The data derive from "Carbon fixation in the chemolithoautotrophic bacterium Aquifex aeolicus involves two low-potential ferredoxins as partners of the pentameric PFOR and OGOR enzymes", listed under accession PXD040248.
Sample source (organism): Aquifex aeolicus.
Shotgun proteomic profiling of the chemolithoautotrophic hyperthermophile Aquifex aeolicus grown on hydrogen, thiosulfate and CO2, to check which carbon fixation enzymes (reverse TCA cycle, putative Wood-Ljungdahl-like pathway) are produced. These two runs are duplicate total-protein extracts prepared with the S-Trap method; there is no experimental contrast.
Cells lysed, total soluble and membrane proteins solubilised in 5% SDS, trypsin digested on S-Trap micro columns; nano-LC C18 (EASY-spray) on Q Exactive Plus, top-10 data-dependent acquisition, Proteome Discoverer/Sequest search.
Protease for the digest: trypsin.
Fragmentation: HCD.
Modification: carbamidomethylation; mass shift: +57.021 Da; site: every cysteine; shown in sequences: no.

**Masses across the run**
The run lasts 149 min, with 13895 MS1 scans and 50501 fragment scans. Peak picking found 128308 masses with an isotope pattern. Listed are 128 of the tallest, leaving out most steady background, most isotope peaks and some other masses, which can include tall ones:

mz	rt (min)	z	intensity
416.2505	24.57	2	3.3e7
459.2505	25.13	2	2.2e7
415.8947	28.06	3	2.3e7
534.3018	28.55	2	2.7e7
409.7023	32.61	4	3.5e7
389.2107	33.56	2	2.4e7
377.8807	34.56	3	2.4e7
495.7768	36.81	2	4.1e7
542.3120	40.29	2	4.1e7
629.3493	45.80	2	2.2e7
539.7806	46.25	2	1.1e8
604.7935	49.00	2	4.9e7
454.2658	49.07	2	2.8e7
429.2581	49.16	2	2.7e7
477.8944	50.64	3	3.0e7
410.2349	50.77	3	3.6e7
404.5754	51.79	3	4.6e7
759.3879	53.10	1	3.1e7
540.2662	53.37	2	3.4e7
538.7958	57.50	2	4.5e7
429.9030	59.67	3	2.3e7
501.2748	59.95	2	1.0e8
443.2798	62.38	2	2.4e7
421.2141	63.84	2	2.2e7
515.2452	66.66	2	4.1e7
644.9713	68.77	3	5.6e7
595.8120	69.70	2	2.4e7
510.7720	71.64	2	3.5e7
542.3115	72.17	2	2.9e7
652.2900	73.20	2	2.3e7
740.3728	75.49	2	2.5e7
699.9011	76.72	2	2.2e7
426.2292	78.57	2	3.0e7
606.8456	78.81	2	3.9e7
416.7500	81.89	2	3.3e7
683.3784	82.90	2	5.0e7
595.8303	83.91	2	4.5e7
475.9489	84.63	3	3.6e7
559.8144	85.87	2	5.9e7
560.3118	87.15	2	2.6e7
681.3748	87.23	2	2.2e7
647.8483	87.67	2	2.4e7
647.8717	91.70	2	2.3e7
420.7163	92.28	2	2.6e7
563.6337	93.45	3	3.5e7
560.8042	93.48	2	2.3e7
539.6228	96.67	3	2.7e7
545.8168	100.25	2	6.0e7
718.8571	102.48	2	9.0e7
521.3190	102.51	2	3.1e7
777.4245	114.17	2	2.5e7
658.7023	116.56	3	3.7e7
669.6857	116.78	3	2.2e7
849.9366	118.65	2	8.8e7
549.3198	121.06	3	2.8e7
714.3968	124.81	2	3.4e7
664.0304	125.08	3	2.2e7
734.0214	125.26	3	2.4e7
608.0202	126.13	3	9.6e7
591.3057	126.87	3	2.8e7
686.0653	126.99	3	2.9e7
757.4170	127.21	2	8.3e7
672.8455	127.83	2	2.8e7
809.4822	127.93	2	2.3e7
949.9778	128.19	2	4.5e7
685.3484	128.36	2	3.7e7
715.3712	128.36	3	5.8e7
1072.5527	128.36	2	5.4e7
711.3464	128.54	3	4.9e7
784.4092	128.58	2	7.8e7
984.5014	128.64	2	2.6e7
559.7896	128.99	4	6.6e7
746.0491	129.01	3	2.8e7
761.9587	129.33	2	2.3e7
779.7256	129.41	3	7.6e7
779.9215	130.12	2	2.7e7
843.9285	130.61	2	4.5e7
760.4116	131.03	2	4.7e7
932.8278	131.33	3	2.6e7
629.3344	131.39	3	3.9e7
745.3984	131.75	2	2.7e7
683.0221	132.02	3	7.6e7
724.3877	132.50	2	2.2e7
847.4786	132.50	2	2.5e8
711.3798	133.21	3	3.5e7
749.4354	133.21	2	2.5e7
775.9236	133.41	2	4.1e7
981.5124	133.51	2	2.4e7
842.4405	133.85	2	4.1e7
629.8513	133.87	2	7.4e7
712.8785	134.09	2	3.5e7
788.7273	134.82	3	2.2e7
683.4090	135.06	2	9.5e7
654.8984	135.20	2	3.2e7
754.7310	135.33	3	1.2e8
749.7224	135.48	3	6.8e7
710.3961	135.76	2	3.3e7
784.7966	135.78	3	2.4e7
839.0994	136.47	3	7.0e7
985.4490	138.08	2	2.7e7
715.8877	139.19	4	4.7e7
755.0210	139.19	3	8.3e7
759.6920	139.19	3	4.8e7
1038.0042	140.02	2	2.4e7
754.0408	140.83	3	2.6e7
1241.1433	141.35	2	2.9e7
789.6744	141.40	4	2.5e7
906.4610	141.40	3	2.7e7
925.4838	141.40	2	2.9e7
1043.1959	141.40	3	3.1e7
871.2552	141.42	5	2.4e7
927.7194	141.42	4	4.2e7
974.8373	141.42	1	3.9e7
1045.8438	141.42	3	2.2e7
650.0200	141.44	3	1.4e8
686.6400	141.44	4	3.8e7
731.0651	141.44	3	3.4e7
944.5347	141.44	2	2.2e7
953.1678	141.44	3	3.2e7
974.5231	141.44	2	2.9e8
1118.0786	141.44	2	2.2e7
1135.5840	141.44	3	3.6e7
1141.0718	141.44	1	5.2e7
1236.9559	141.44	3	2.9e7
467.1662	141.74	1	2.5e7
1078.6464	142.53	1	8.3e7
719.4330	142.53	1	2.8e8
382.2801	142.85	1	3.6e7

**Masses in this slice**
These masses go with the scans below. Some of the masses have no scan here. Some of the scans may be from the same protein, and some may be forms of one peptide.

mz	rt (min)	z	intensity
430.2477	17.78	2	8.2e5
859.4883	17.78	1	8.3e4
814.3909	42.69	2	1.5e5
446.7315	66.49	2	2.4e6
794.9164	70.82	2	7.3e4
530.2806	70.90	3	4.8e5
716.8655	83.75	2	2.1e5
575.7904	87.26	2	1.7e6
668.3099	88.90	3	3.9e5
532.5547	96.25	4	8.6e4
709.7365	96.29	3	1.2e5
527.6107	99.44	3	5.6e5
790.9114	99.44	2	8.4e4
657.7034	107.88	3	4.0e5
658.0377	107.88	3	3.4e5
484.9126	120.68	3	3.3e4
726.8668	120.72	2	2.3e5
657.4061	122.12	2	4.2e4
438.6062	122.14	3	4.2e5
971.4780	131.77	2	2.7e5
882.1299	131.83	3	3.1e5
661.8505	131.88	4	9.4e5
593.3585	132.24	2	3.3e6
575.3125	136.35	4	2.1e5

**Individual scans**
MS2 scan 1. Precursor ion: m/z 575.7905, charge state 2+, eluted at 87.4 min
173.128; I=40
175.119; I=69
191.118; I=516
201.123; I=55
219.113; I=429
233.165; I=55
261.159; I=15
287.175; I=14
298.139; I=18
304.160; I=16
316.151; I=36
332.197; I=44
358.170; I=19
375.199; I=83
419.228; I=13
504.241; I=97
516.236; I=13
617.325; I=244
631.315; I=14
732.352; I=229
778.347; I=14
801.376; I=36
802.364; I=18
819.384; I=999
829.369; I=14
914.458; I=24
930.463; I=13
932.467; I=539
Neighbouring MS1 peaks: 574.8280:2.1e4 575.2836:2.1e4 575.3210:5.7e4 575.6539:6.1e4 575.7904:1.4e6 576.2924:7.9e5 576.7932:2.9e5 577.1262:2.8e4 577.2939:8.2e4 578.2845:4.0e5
Best hit: AFISDIEAER
P(correct): 0.99
Source protein: Porphobilinogen deaminase (hemC, O66621)
Ion assignments: 173.13 = IS-CO internal, 175.12 = y1, 191.12 = a2, 201.12 = IS internal, 219.11 = b2, 233.17 = FI-CO internal, 261.16 = FI internal, 298.14 = ISD-H2O internal, 304.16 = y2, 316.15 = ISD internal, 332.20 = b3, 358.17 = y3-NH3, 375.20 = y3, 419.23 = b4, 504.24 = y4, 617.33 = y5, 732.35 = y6, 801.38 = y7-H2O, 802.36 = y7-NH3, 819.38 = y7, 914.46 = y8-H2O, 932.47 = y8

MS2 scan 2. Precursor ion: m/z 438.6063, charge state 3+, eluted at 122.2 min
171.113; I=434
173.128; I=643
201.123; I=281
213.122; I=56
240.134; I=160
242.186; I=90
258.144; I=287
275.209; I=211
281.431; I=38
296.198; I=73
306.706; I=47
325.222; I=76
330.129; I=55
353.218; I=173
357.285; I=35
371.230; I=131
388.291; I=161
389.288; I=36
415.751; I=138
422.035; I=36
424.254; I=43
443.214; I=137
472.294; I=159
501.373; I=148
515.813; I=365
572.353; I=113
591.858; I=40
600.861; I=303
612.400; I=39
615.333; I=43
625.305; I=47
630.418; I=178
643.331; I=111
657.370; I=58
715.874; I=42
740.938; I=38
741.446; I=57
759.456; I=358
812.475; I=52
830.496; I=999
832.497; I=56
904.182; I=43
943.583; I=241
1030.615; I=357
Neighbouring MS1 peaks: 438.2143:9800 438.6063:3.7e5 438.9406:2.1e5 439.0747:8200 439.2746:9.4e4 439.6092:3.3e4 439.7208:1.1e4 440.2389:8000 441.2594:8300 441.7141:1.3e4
Best hit: LGLSLAEELLKK
P(correct): 0.99
Source protein: Porphobilinogen deaminase (hemC, O66621)
Ion assignments: 171.11 = b2, 173.13 = LS-CO internal, 201.12 = LS internal, 240.13 = GLS-H2O internal, 242.19 = LK internal, 258.14 = GLS internal, 275.21 = y2, 306.71 = y5-H2O²⁺, 330.13 = AEE internal, 353.22 = b4-H2O, 371.23 = b4, 388.29 = y3, 415.75 = y7²⁺, 443.21 = LAEE internal, 472.29 = y8²⁺, 501.37 = y4, 515.81 = y9²⁺, 572.35 = y10²⁺, 591.86 = y11-H2O²⁺, 600.86 = y11²⁺, 612.40 = y5-H2O, 630.42 = y5, 741.45 = y6-H2O, 759.46 = y6, 830.50 = y7, 943.58 = y8, 1030.62 = y9

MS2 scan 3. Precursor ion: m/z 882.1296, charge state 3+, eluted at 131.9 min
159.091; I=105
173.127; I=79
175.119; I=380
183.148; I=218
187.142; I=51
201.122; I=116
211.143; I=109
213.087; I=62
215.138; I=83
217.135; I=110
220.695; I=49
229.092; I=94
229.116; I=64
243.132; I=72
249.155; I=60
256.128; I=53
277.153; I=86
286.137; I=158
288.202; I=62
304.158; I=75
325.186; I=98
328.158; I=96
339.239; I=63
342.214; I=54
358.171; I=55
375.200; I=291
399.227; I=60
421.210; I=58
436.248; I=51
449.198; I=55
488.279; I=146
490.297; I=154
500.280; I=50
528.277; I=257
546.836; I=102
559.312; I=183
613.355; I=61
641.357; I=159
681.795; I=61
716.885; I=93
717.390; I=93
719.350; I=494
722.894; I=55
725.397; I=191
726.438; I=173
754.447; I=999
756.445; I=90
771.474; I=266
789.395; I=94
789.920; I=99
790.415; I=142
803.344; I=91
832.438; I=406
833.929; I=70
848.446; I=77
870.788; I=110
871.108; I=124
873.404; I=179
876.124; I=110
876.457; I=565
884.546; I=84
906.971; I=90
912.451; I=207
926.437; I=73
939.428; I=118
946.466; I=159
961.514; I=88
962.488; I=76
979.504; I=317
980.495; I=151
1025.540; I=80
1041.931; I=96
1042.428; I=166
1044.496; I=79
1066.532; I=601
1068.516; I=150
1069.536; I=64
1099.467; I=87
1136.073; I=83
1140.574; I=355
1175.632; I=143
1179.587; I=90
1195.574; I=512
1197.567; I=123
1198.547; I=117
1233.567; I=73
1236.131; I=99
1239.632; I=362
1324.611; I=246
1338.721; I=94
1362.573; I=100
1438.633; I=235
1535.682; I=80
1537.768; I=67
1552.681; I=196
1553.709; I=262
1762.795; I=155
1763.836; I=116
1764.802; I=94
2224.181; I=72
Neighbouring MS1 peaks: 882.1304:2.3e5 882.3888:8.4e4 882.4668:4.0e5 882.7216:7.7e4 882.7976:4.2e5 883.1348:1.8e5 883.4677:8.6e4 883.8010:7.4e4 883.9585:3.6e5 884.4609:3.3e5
Best hit: RIEELIKPLNNEESFLCAIAER
P(correct): 0.99
Source protein: Porphobilinogen deaminase (hemC, O66621)
Ion assignments: 175.12 = y1, 183.15 = PL-CO internal, 211.14 = PL internal, 215.14 = IE-CO internal, 229.09 = NN internal, 243.13 = IE internal, 256.13 = b4-NH3²⁺, 304.16 = y2, 325.19 = PLN internal, 339.24 = IKP internal, 358.17 = y3-NH3, 375.20 = y3, 399.23 = b3, 488.28 = y4, 490.30 = b8²⁺, 500.28 = a4, 528.28 = b4, 546.84 = b9²⁺, 559.31 = y5, 641.36 = b5, 716.89 = b12-NH3²⁺, 717.39 = b12-NH3²⁺+i, 719.35 = y6, 725.40 = b12²⁺, 754.45 = b6, 789.92 = b13²⁺, 790.42 = b13²⁺+i, 832.44 = y7, 873.40 = y15-NH3²⁺, 876.12 = p-H2O³⁺, 876.46 = p-NH3³⁺, 906.97 = b15²⁺, 962.49 = y8-NH3, 979.50 = y8, 1066.53 = y9, 1179.59 = y20-NH3²⁺, 1195.57 = y10, 1236.13 = y21-NH3²⁺, 1324.61 = y11, 1438.63 = y12, 1535.68 = y13-NH3, 1552.68 = y13

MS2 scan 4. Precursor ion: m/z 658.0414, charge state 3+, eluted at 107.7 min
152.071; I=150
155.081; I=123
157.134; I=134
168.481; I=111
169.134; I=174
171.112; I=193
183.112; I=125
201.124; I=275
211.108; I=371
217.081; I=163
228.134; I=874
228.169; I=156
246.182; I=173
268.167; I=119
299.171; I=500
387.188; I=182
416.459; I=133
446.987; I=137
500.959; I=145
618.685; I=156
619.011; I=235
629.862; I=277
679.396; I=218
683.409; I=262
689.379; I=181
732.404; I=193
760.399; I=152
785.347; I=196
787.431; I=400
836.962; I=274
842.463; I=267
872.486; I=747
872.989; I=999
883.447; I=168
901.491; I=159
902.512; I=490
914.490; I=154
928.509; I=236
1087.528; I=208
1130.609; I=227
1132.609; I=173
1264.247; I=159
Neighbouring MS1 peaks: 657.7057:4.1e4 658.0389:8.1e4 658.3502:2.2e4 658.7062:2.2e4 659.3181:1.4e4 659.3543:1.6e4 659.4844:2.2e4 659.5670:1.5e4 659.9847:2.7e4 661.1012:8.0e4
Best hit: VQAVSEVKDLGLCQVVVK at M+1
P(correct): 0.90
Source protein: Thiol:disulfide interchange protein (dsbC, O67863)
Ion assignments: 171.11 = AV internal, 211.11 = b2-NH3, 217.08 = SE internal, 228.13 = b2, 228.17 = y2-H2O, 246.18 = y2, 299.17 = b3, 387.19 = AVSE internal, 629.86 = y11²⁺, 679.40 = y12²⁺, 732.40 = y6, 787.43 = y14²⁺, 836.96 = y15²⁺, 872.49 = y16²⁺, 872.99 = y16²⁺+i, 902.51 = y8

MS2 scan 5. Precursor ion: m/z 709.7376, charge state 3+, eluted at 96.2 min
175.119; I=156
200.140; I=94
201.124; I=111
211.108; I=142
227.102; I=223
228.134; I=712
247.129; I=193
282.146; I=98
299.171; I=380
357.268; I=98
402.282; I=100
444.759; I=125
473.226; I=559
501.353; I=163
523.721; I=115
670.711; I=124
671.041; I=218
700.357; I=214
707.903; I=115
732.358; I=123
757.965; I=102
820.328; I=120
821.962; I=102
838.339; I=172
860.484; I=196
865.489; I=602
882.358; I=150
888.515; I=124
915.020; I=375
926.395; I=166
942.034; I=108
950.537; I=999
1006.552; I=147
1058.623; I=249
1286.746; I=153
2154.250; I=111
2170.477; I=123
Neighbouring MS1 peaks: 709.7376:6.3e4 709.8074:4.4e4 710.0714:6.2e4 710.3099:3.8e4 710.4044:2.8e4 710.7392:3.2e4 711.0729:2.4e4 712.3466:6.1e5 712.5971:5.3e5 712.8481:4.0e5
Best hit: VQAVSEVKDLGLCQVVVKR
P(correct): 0.99
Source protein: Thiol:disulfide interchange protein (dsbC, O67863)
Ion assignments: 175.12 = y1, 200.14 = a2, 211.11 = b2-NH3, 228.13 = b2, 282.15 = b3-NH3, 299.17 = b3, 402.28 = y3, 444.76 = y7²⁺, 501.35 = y4, 700.36 = b13²⁺, 707.90 = y12²⁺, 821.96 = y14²⁺, 865.49 = y15²⁺, 888.52 = y7, 915.02 = y16²⁺, 942.03 = y17-NH3²⁺, 950.54 = y17²⁺, 1058.62 = y9, 1286.75 = y11

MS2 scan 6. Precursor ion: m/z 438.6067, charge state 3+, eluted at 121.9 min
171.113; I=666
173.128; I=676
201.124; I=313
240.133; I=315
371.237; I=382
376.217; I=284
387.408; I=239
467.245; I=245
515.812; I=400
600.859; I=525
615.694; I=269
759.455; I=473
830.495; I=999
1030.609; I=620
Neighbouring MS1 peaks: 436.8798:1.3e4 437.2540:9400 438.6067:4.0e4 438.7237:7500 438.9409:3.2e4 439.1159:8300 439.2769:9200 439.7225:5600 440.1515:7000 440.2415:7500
Same precursor as scan 2 and at about the same time. The peaks in common include that scan's b2, y6, y7, y9, y9²⁺ and y11²⁺.
Best hit: LGLSLAEELLKK
P(correct): 0.90
Source protein: Porphobilinogen deaminase (hemC, O66621)
Ion assignments: 171.11 = b2, 173.13 = LS-CO internal, 201.12 = LS internal, 515.81 = y9²⁺, 600.86 = y11²⁺, 759.46 = y6, 830.50 = y7, 1030.61 = y9

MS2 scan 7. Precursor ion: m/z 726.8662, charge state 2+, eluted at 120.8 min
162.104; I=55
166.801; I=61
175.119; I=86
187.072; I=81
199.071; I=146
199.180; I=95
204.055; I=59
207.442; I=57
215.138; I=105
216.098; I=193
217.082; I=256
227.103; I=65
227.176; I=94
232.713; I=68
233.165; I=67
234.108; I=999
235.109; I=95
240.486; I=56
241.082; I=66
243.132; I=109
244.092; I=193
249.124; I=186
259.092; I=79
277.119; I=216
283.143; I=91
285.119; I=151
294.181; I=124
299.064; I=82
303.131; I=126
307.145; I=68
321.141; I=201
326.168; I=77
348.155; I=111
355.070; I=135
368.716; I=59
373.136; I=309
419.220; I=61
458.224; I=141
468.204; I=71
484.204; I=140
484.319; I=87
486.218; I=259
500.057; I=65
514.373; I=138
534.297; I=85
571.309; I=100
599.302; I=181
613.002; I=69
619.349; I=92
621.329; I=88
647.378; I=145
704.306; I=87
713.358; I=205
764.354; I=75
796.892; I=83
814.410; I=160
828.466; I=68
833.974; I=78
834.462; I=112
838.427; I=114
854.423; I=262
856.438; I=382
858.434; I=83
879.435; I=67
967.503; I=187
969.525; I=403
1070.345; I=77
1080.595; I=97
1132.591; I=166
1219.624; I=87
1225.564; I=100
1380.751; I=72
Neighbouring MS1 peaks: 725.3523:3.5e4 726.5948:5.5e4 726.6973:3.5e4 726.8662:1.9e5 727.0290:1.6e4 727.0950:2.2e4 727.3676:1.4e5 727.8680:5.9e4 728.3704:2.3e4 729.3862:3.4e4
Best hit: GGEEILKEIYSSQ
P(correct): 0.99
Source protein: Porphobilinogen deaminase (hemC, O66621)
Ion assignments: 187.07 = GE internal, 199.18 = IL-CO internal, 215.14 = EI-CO internal, 216.10 = a3, 217.08 = y2-NH3, 227.18 = IL internal, 234.11 = y2, 241.08 = EE-H2O internal, 243.13 = EI internal, 244.09 = b3, 259.09 = EE internal, 303.13 = y3-H2O, 321.14 = y3, 373.14 = b4, 458.22 = a5, 468.20 = b5-H2O, 484.20 = y4, 486.22 = b5, 571.31 = a6, 599.30 = b6, 838.43 = b8-H2O, 854.42 = y7, 856.44 = b8, 967.50 = y8, 969.53 = b9, 1080.60 = y9, 1132.59 = b10, 1219.62 = b11

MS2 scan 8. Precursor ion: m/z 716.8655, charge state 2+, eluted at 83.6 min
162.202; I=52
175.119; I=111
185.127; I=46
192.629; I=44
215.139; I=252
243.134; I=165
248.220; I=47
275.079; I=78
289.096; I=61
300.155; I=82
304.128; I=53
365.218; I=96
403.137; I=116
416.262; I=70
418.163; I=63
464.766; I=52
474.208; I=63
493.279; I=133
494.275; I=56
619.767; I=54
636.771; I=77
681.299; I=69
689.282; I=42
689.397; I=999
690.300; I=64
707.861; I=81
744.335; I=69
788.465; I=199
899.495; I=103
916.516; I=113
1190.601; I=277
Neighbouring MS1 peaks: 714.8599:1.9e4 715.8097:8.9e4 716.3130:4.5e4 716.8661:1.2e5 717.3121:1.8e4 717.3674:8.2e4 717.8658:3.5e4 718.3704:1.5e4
Best hit: LEGGCQVPVGAFAK
P(correct): 0.99
Source protein: Porphobilinogen deaminase (hemC, O66621)
Ion assignments: 215.14 = a2, 243.13 = b2, 275.08 = GGC internal, 289.10 = CQ internal, 300.16 = b3, 365.22 = y3, 403.14 = GGCQ internal, 493.28 = y5, 689.40 = y7, 707.86 = p-H2O²⁺, 744.34 = b7, 788.47 = y8, 899.50 = y9-NH3, 916.52 = y9, 1190.60 = y12

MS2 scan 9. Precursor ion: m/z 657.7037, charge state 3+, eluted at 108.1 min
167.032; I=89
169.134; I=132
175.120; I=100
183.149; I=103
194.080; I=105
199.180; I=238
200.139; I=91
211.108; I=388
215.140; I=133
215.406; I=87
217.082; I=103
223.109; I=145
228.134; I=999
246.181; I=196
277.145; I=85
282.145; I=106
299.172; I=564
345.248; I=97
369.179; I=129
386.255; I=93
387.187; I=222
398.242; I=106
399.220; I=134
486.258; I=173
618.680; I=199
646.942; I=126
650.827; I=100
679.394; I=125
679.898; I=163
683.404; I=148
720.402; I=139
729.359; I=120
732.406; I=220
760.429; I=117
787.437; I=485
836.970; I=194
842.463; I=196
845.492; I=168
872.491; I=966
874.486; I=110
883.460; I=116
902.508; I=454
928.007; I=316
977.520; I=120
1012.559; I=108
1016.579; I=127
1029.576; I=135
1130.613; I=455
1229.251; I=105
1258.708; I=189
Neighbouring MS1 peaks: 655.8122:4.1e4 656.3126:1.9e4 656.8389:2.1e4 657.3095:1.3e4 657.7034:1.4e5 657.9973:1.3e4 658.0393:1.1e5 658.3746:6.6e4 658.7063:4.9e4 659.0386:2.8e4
Against scan 5, the neutral mass is about 156.10 Da lighter. Shared peaks include scan 5's b2 and b3. Shifted by that mass, divided by the ion's charge: scan 5's y3 to 246.18 (y2 here), y4 to 345.25 (y3 here), y7 to 732.41 (y6 here), y9 to 902.51 (y8 here), y15²⁺ to 787.44 (y14²⁺ here).
Best hit: VQAVSEVKDLGLCQVVVK
P(correct): 0.99
Source protein: Thiol:disulfide interchange protein (dsbC, O67863)
Ion assignments: 200.14 = a2, 211.11 = b2-NH3, 217.08 = SE internal, 228.13 = b2, 246.18 = y2, 282.15 = b3-NH3, 299.17 = b3, 345.25 = y3, 387.19 = AVSE internal, 398.24 = b4, 679.39 = y12²⁺, 679.90 = y12²⁺+i, 732.41 = y6, 787.44 = y14²⁺, 836.97 = y15²⁺, 845.49 = y7, 872.49 = y16²⁺, 902.51 = y8, 928.01 = y17-NH3²⁺, 1130.61 = y10, 1258.71 = y11

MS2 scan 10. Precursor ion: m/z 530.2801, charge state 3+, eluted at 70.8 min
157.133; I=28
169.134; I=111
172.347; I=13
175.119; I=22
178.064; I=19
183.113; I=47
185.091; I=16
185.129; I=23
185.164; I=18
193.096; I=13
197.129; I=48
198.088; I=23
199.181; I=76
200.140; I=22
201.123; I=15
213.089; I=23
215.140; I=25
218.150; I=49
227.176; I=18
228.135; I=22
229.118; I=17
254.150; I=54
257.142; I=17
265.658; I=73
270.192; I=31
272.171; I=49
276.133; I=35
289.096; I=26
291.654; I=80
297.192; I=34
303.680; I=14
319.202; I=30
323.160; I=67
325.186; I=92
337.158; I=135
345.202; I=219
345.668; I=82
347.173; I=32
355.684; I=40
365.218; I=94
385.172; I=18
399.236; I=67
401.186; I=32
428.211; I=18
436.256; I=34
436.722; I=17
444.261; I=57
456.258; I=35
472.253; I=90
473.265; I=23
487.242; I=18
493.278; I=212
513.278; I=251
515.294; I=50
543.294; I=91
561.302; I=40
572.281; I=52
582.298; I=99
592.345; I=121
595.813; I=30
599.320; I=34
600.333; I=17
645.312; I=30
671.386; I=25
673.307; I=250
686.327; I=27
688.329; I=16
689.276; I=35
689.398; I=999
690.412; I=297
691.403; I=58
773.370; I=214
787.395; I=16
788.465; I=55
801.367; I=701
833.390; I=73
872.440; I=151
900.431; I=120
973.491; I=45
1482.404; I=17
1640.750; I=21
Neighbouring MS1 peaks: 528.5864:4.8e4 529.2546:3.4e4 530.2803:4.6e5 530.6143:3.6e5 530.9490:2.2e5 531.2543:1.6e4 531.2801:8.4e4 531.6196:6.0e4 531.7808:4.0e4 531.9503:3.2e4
Against scan 8, the neutral mass is about 156.10 Da heavier. Shared peaks include that scan's y3, y5, y7 and y8. Shifted by that mass: that scan's b2 to 399.24 (b3 here), b3 to 456.26 (b4 here), b7 to 900.43 (b8 here).
Best hit: RLEGGCQVPVGAFAK
P(correct): 0.99
Source protein: Porphobilinogen deaminase (hemC, O66621)
Ion assignments: 169.13 = VP-CO internal, 183.11 = y3²⁺, 197.13 = VP internal, 200.14 = y2-H2O, 201.12 = y2-NH3, 218.15 = y2, 228.14 = QV internal, 254.15 = PVG internal, 257.14 = b5²⁺, 270.19 = b2, 276.13 = GAF internal, 289.10 = CQ internal, 325.19 = QVP internal, 337.16 = b6²⁺, 345.20 = y7²⁺, 347.17 = GAFA internal, 365.22 = y3, 399.24 = b3, 401.19 = b7²⁺, 436.26 = y4, 456.26 = b4, 472.25 = PVGAF internal, 493.28 = y5, 513.28 = b5, 543.29 = PVGAFA internal, 592.35 = y6, 645.31 = a6, 673.31 = b6, 689.40 = y7, 773.37 = a7, 788.47 = y8, 801.37 = b7, 872.44 = a8, 900.43 = b8

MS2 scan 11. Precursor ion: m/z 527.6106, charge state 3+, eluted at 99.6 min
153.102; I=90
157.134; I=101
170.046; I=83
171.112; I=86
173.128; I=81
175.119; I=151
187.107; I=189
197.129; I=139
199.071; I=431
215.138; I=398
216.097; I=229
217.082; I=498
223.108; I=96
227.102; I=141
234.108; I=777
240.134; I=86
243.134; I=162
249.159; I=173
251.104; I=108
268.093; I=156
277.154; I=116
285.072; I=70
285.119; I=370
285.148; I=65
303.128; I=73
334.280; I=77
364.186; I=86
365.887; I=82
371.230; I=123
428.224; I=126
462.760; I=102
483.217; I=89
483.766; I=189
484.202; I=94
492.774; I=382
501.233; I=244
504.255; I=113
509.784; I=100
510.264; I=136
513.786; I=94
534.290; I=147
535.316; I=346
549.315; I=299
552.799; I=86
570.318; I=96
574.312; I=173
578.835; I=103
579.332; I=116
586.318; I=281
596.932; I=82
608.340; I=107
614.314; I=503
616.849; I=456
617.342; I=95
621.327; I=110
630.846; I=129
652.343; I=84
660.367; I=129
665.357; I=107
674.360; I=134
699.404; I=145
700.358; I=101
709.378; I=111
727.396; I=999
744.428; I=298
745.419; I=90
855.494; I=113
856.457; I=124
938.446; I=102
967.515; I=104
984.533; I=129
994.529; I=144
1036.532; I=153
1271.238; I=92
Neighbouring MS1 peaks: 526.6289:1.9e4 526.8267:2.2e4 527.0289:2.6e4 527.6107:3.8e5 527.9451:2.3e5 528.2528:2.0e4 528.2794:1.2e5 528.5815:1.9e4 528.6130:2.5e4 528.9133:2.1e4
Against scan 7, this peptide measures about 128.09 Da heavier. The peaks in common include that scan's y2, y4 and y8. Shifted by that mass: scan 7's b4 to 501.23 (b5 here), b5 to 614.31 (b6 here), b6 to 727.40 (b7 here), b8 to 984.53 (b9 here).
Best hit: KGGEEILKEIYSSQ
P(correct): 0.99
Source protein: Porphobilinogen deaminase (hemC, O66621)
Ion assignments: 216.10 = y2-H2O, 217.08 = y2-NH3, 234.11 = y2, 303.13 = y3-H2O, 364.19 = IYS internal, 371.23 = LKE internal, 483.22 = b5-H2O, 483.77 = b9-H2O²⁺, 484.20 = y4, 492.77 = b9²⁺, 501.23 = b5, 534.29 = KEIY internal, 549.32 = b10²⁺, 586.32 = a6, 614.31 = b6, 630.85 = b11²⁺, 665.36 = b12-H2O²⁺, 674.36 = b12²⁺, 699.40 = a7, 709.38 = b7-H2O, 727.40 = b7, 855.49 = b8, 967.52 = y8, 984.53 = b9

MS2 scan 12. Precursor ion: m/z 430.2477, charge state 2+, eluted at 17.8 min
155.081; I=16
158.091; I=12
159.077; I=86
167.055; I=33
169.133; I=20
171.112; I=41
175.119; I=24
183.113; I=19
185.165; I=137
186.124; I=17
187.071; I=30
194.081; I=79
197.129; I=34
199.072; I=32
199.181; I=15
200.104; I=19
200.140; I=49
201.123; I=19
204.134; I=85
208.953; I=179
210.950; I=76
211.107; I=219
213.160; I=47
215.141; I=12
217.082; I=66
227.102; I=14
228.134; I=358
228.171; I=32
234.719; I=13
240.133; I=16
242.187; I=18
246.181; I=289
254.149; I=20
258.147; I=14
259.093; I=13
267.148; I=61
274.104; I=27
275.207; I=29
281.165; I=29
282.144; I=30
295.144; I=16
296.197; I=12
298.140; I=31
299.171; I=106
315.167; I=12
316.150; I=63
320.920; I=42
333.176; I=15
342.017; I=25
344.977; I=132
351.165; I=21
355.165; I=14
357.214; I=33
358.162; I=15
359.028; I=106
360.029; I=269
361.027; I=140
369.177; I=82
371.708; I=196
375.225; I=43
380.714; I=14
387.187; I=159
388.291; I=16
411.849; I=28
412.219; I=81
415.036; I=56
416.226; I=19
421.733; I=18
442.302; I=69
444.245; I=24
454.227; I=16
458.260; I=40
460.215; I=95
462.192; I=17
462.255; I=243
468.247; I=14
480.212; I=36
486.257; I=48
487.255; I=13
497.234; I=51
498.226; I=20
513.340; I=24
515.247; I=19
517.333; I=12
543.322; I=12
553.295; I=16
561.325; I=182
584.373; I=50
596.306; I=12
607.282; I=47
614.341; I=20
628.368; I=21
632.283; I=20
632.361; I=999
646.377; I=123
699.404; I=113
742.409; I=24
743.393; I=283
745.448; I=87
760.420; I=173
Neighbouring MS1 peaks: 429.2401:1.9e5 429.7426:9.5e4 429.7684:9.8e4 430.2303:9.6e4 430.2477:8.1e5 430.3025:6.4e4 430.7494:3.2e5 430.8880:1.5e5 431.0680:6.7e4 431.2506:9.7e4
Relative to scan 9, the neutral mass is about 1111.61 Da lighter. The peaks in common include scan 9's b2, b3 and y2. Moved by the same mass, divided by the ion's charge: scan 9's y15²⁺ to 281.17 (y5²⁺ here).
Best hit: VQAVSEVK
P(correct): 0.99
Source protein: Thiol:disulfide interchange protein (dsbC, O67863)
Ion assignments: 171.11 = AV internal, 199.07 = SE-H2O internal, 200.10 = QA internal, 200.14 = a2, 211.11 = b2-NH3, 217.08 = SE internal, 228.13 = b2, 228.17 = y2-H2O, 240.13 = AVS-H2O internal, 246.18 = y2, 258.15 = AVS internal, 281.17 = y5²⁺, 282.14 = b3-NH3, 298.14 = VSE-H2O internal, 299.17 = b3, 316.15 = VSE internal, 357.21 = y3-H2O, 371.71 = y7-H2O²⁺, 375.23 = y3, 380.71 = y7²⁺, 387.19 = AVSE internal, 421.73 = p-NH3²⁺, 444.25 = y4-H2O, 462.26 = y4, 468.25 = b5-NH3, 561.33 = y5, 596.31 = b6-H2O, 632.36 = y6, 742.41 = y7-H2O, 743.39 = y7-NH3, 760.42 = y7
Probable co-eluting peptide: SADAAPVVK [z=2] - 159.08 = b2, 274.10 = b3, 442.30 = y4, 513.34 = y5, 584.37 = y6, 699.40 = y7

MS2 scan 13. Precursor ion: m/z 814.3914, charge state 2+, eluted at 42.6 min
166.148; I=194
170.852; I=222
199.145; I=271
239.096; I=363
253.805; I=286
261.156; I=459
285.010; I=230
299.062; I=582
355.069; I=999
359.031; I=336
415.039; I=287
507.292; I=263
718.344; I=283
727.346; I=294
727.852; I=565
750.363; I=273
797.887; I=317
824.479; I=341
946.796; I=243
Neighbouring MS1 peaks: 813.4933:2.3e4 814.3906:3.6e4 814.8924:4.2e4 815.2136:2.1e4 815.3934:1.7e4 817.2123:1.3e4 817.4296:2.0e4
Best hit: no peptide assigned

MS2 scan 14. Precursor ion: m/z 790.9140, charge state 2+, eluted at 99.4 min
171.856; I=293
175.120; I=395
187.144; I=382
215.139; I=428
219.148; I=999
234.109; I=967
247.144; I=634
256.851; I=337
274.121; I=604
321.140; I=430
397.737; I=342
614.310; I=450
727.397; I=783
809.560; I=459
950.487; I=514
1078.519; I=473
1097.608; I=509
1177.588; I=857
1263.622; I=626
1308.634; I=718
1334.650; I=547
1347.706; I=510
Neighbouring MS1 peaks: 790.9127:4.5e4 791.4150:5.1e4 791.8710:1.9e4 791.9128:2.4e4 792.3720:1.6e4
The same neutral mass as scan 11, in a different charge state and at about the same time. Recurring here: scan 11's b6, b7 and y2.
Best hit: KGGEEILKEIYSSQ
P(correct): 0.90
Source protein: Porphobilinogen deaminase (hemC, O66621)
Ion assignments: 234.11 = y2, 321.14 = y3, 614.31 = b6, 727.40 = b7, 950.49 = y8-NH3, 1097.61 = b10, 1347.71 = b12

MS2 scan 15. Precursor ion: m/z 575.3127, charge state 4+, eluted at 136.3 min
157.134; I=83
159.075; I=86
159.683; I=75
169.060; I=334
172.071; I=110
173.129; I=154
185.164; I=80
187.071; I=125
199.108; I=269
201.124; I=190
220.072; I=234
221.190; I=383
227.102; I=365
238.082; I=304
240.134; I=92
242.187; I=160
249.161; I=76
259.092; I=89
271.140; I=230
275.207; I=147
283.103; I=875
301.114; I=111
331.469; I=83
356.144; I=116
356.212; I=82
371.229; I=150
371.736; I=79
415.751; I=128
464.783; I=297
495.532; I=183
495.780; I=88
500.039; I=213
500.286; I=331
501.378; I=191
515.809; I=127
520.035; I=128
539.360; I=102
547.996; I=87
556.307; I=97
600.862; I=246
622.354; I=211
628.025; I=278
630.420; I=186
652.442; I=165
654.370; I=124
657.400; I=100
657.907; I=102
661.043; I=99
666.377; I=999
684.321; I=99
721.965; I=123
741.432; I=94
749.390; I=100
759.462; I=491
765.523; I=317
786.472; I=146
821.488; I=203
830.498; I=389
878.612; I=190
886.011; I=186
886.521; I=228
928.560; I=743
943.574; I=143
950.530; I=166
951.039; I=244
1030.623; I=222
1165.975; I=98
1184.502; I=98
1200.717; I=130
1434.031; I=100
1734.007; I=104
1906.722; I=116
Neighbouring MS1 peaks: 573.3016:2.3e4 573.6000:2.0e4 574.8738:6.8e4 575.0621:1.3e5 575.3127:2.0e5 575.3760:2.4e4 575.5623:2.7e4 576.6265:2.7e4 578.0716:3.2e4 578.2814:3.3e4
Best hit: EGNPEEAEKLGLSLAEELLKK at M+1
P(correct): 0.99
Source protein: Porphobilinogen deaminase (hemC, O66621)
Ion assignments: 159.08 = a2, 169.06 = b2-H2O, 172.07 = GN internal, 173.13 = LS-CO internal, 187.07 = b2, 199.11 = PE-CO internal, 201.12 = LS internal, 227.10 = PE internal, 242.19 = KL internal, 259.09 = EE internal, 275.21 = y2, 283.10 = b3-H2O, 301.11 = b3, 356.14 = PEE internal, 371.23 = y6-H2O²⁺, 415.75 = y7²⁺, 501.38 = y4, 515.81 = y9²⁺, 548.00 = y15³⁺, 600.86 = y11²⁺, 630.42 = y5, 657.40 = y12²⁺, 657.91 = y12²⁺+i, 666.38 = y18³⁺, 684.32 = PEEAEK internal, 759.46 = y6, 821.49 = y15²⁺, 830.50 = y7, 886.01 = y16²⁺, 943.57 = y8, 950.53 = y17²⁺, 951.04 = y17²⁺+i, 1030.62 = y9, 1200.72 = y11

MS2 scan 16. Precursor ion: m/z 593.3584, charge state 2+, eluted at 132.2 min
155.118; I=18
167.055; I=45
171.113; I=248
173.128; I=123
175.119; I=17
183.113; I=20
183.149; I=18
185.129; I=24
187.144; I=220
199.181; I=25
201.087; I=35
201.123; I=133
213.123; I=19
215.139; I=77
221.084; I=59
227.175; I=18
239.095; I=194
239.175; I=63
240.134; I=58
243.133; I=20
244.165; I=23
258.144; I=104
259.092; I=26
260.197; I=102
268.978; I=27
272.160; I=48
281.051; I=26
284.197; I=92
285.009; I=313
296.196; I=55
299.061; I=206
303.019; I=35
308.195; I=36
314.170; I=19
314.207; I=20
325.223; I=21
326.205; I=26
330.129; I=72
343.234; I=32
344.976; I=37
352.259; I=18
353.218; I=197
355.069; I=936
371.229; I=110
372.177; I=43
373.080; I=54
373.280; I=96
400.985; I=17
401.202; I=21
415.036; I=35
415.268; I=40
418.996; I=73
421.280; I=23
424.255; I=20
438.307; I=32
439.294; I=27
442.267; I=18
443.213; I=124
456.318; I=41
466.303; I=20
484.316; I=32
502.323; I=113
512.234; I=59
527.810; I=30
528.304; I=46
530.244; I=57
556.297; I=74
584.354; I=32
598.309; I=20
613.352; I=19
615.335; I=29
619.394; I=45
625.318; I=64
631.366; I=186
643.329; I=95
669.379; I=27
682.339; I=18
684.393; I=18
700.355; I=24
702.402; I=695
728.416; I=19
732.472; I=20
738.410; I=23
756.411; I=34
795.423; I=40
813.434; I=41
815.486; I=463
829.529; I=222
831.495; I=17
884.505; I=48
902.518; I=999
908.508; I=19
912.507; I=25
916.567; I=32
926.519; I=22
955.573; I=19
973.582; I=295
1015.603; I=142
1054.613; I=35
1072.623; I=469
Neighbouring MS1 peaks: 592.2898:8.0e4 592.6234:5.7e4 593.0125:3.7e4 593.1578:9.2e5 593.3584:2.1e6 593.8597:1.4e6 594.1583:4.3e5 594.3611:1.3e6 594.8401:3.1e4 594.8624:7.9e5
Against scan 2, this peptide measures about 128.09 Da lighter. Shared peaks include that scan's b2 and b4. Shifted by that mass: that scan's y3 to 260.20 (y2 here), y4 to 373.28 (y3 here), y5 to 502.32 (y4 here), y6 to 631.37 (y5 here), y7 to 702.40 (y6 here).
Best hit: LGLSLAEELLK
P(correct): 0.99
Source protein: Porphobilinogen deaminase (hemC, O66621)
Ion assignments: 171.11 = b2, 173.13 = LS-CO internal, 183.11 = LS-H2O internal, 185.13 = LA internal, 199.18 = LL-CO internal, 201.09 = AE internal, 201.12 = LS internal, 215.14 = EL-CO internal, 227.18 = LL internal, 240.13 = GLS-H2O internal, 243.13 = EL internal, 258.14 = GLS internal, 259.09 = EE internal, 260.20 = y2, 272.16 = SLA internal, 284.20 = b3, 296.20 = LSL-H2O internal, 314.17 = LAE internal, 314.21 = LSL internal, 330.13 = AEE internal, 343.23 = a4, 353.22 = b4-H2O, 371.23 = b4, 372.18 = EEL internal, 373.28 = y3, 401.20 = SLAE internal, 443.21 = LAEE internal, 456.32 = a5, 466.30 = b5-H2O, 484.32 = b5, 502.32 = y4, 527.81 = y10-H2O²⁺, 528.30 = y10-NH3²⁺, 584.35 = p-H2O²⁺, 613.35 = y5-H2O, 631.37 = y5, 684.39 = b7, 702.40 = y6, 795.42 = b8-H2O, 813.43 = b8, 815.49 = y7, 884.51 = y8-H2O, 902.52 = y8, 908.51 = b9-H2O, 926.52 = b9, 1015.60 = y9, 1054.61 = y10-H2O, 1072.62 = y10

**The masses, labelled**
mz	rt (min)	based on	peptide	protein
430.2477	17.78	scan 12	VQAVSEVK	dsbC
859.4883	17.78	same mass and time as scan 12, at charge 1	VQAVSEVK	dsbC
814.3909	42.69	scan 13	unassigned	-
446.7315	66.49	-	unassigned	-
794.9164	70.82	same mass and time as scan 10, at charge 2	RLEGGCQVPVGAFAK	hemC
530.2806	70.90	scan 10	RLEGGCQVPVGAFAK	hemC
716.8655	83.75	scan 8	LEGGCQVPVGAFAK	hemC
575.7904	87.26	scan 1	AFISDIEAER	hemC
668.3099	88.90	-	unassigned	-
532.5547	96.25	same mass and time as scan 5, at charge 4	VQAVSEVKDLGLCQVVVKR	dsbC
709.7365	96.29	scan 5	VQAVSEVKDLGLCQVVVKR	dsbC
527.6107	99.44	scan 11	KGGEEILKEIYSSQ	hemC
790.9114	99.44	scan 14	KGGEEILKEIYSSQ	hemC
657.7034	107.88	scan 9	VQAVSEVKDLGLCQVVVK	dsbC
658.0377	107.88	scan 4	VQAVSEVKDLGLCQVVVK at M+1	dsbC
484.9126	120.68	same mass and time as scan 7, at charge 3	GGEEILKEIYSSQ	hemC
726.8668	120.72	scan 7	GGEEILKEIYSSQ	hemC
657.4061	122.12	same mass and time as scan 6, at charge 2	LGLSLAEELLKK	hemC
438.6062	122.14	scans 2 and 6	LGLSLAEELLKK	hemC
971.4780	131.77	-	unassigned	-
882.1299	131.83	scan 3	RIEELIKPLNNEESFLCAIAER	hemC
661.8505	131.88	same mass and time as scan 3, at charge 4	RIEELIKPLNNEESFLCAIAER	hemC
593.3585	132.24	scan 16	LGLSLAEELLK	hemC
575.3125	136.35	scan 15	EGNPEEAEKLGLSLAEELLKK at M+1	hemC

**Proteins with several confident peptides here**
- Scans 1, 2, 3, 6, 7, 8, 10, 11, 14, 15 and 16: 9 peptides of Porphobilinogen deaminase (hemC, O66621). These scans cover residues 205-226, 231-245, 255-264 and 271-304 of its 304 residues.
- Scans 4, 5, 9 and 12: 3 peptides of Thiol:disulfide interchange protein (dsbC, O67863). These scans cover residues 38-56 of its 238 residues.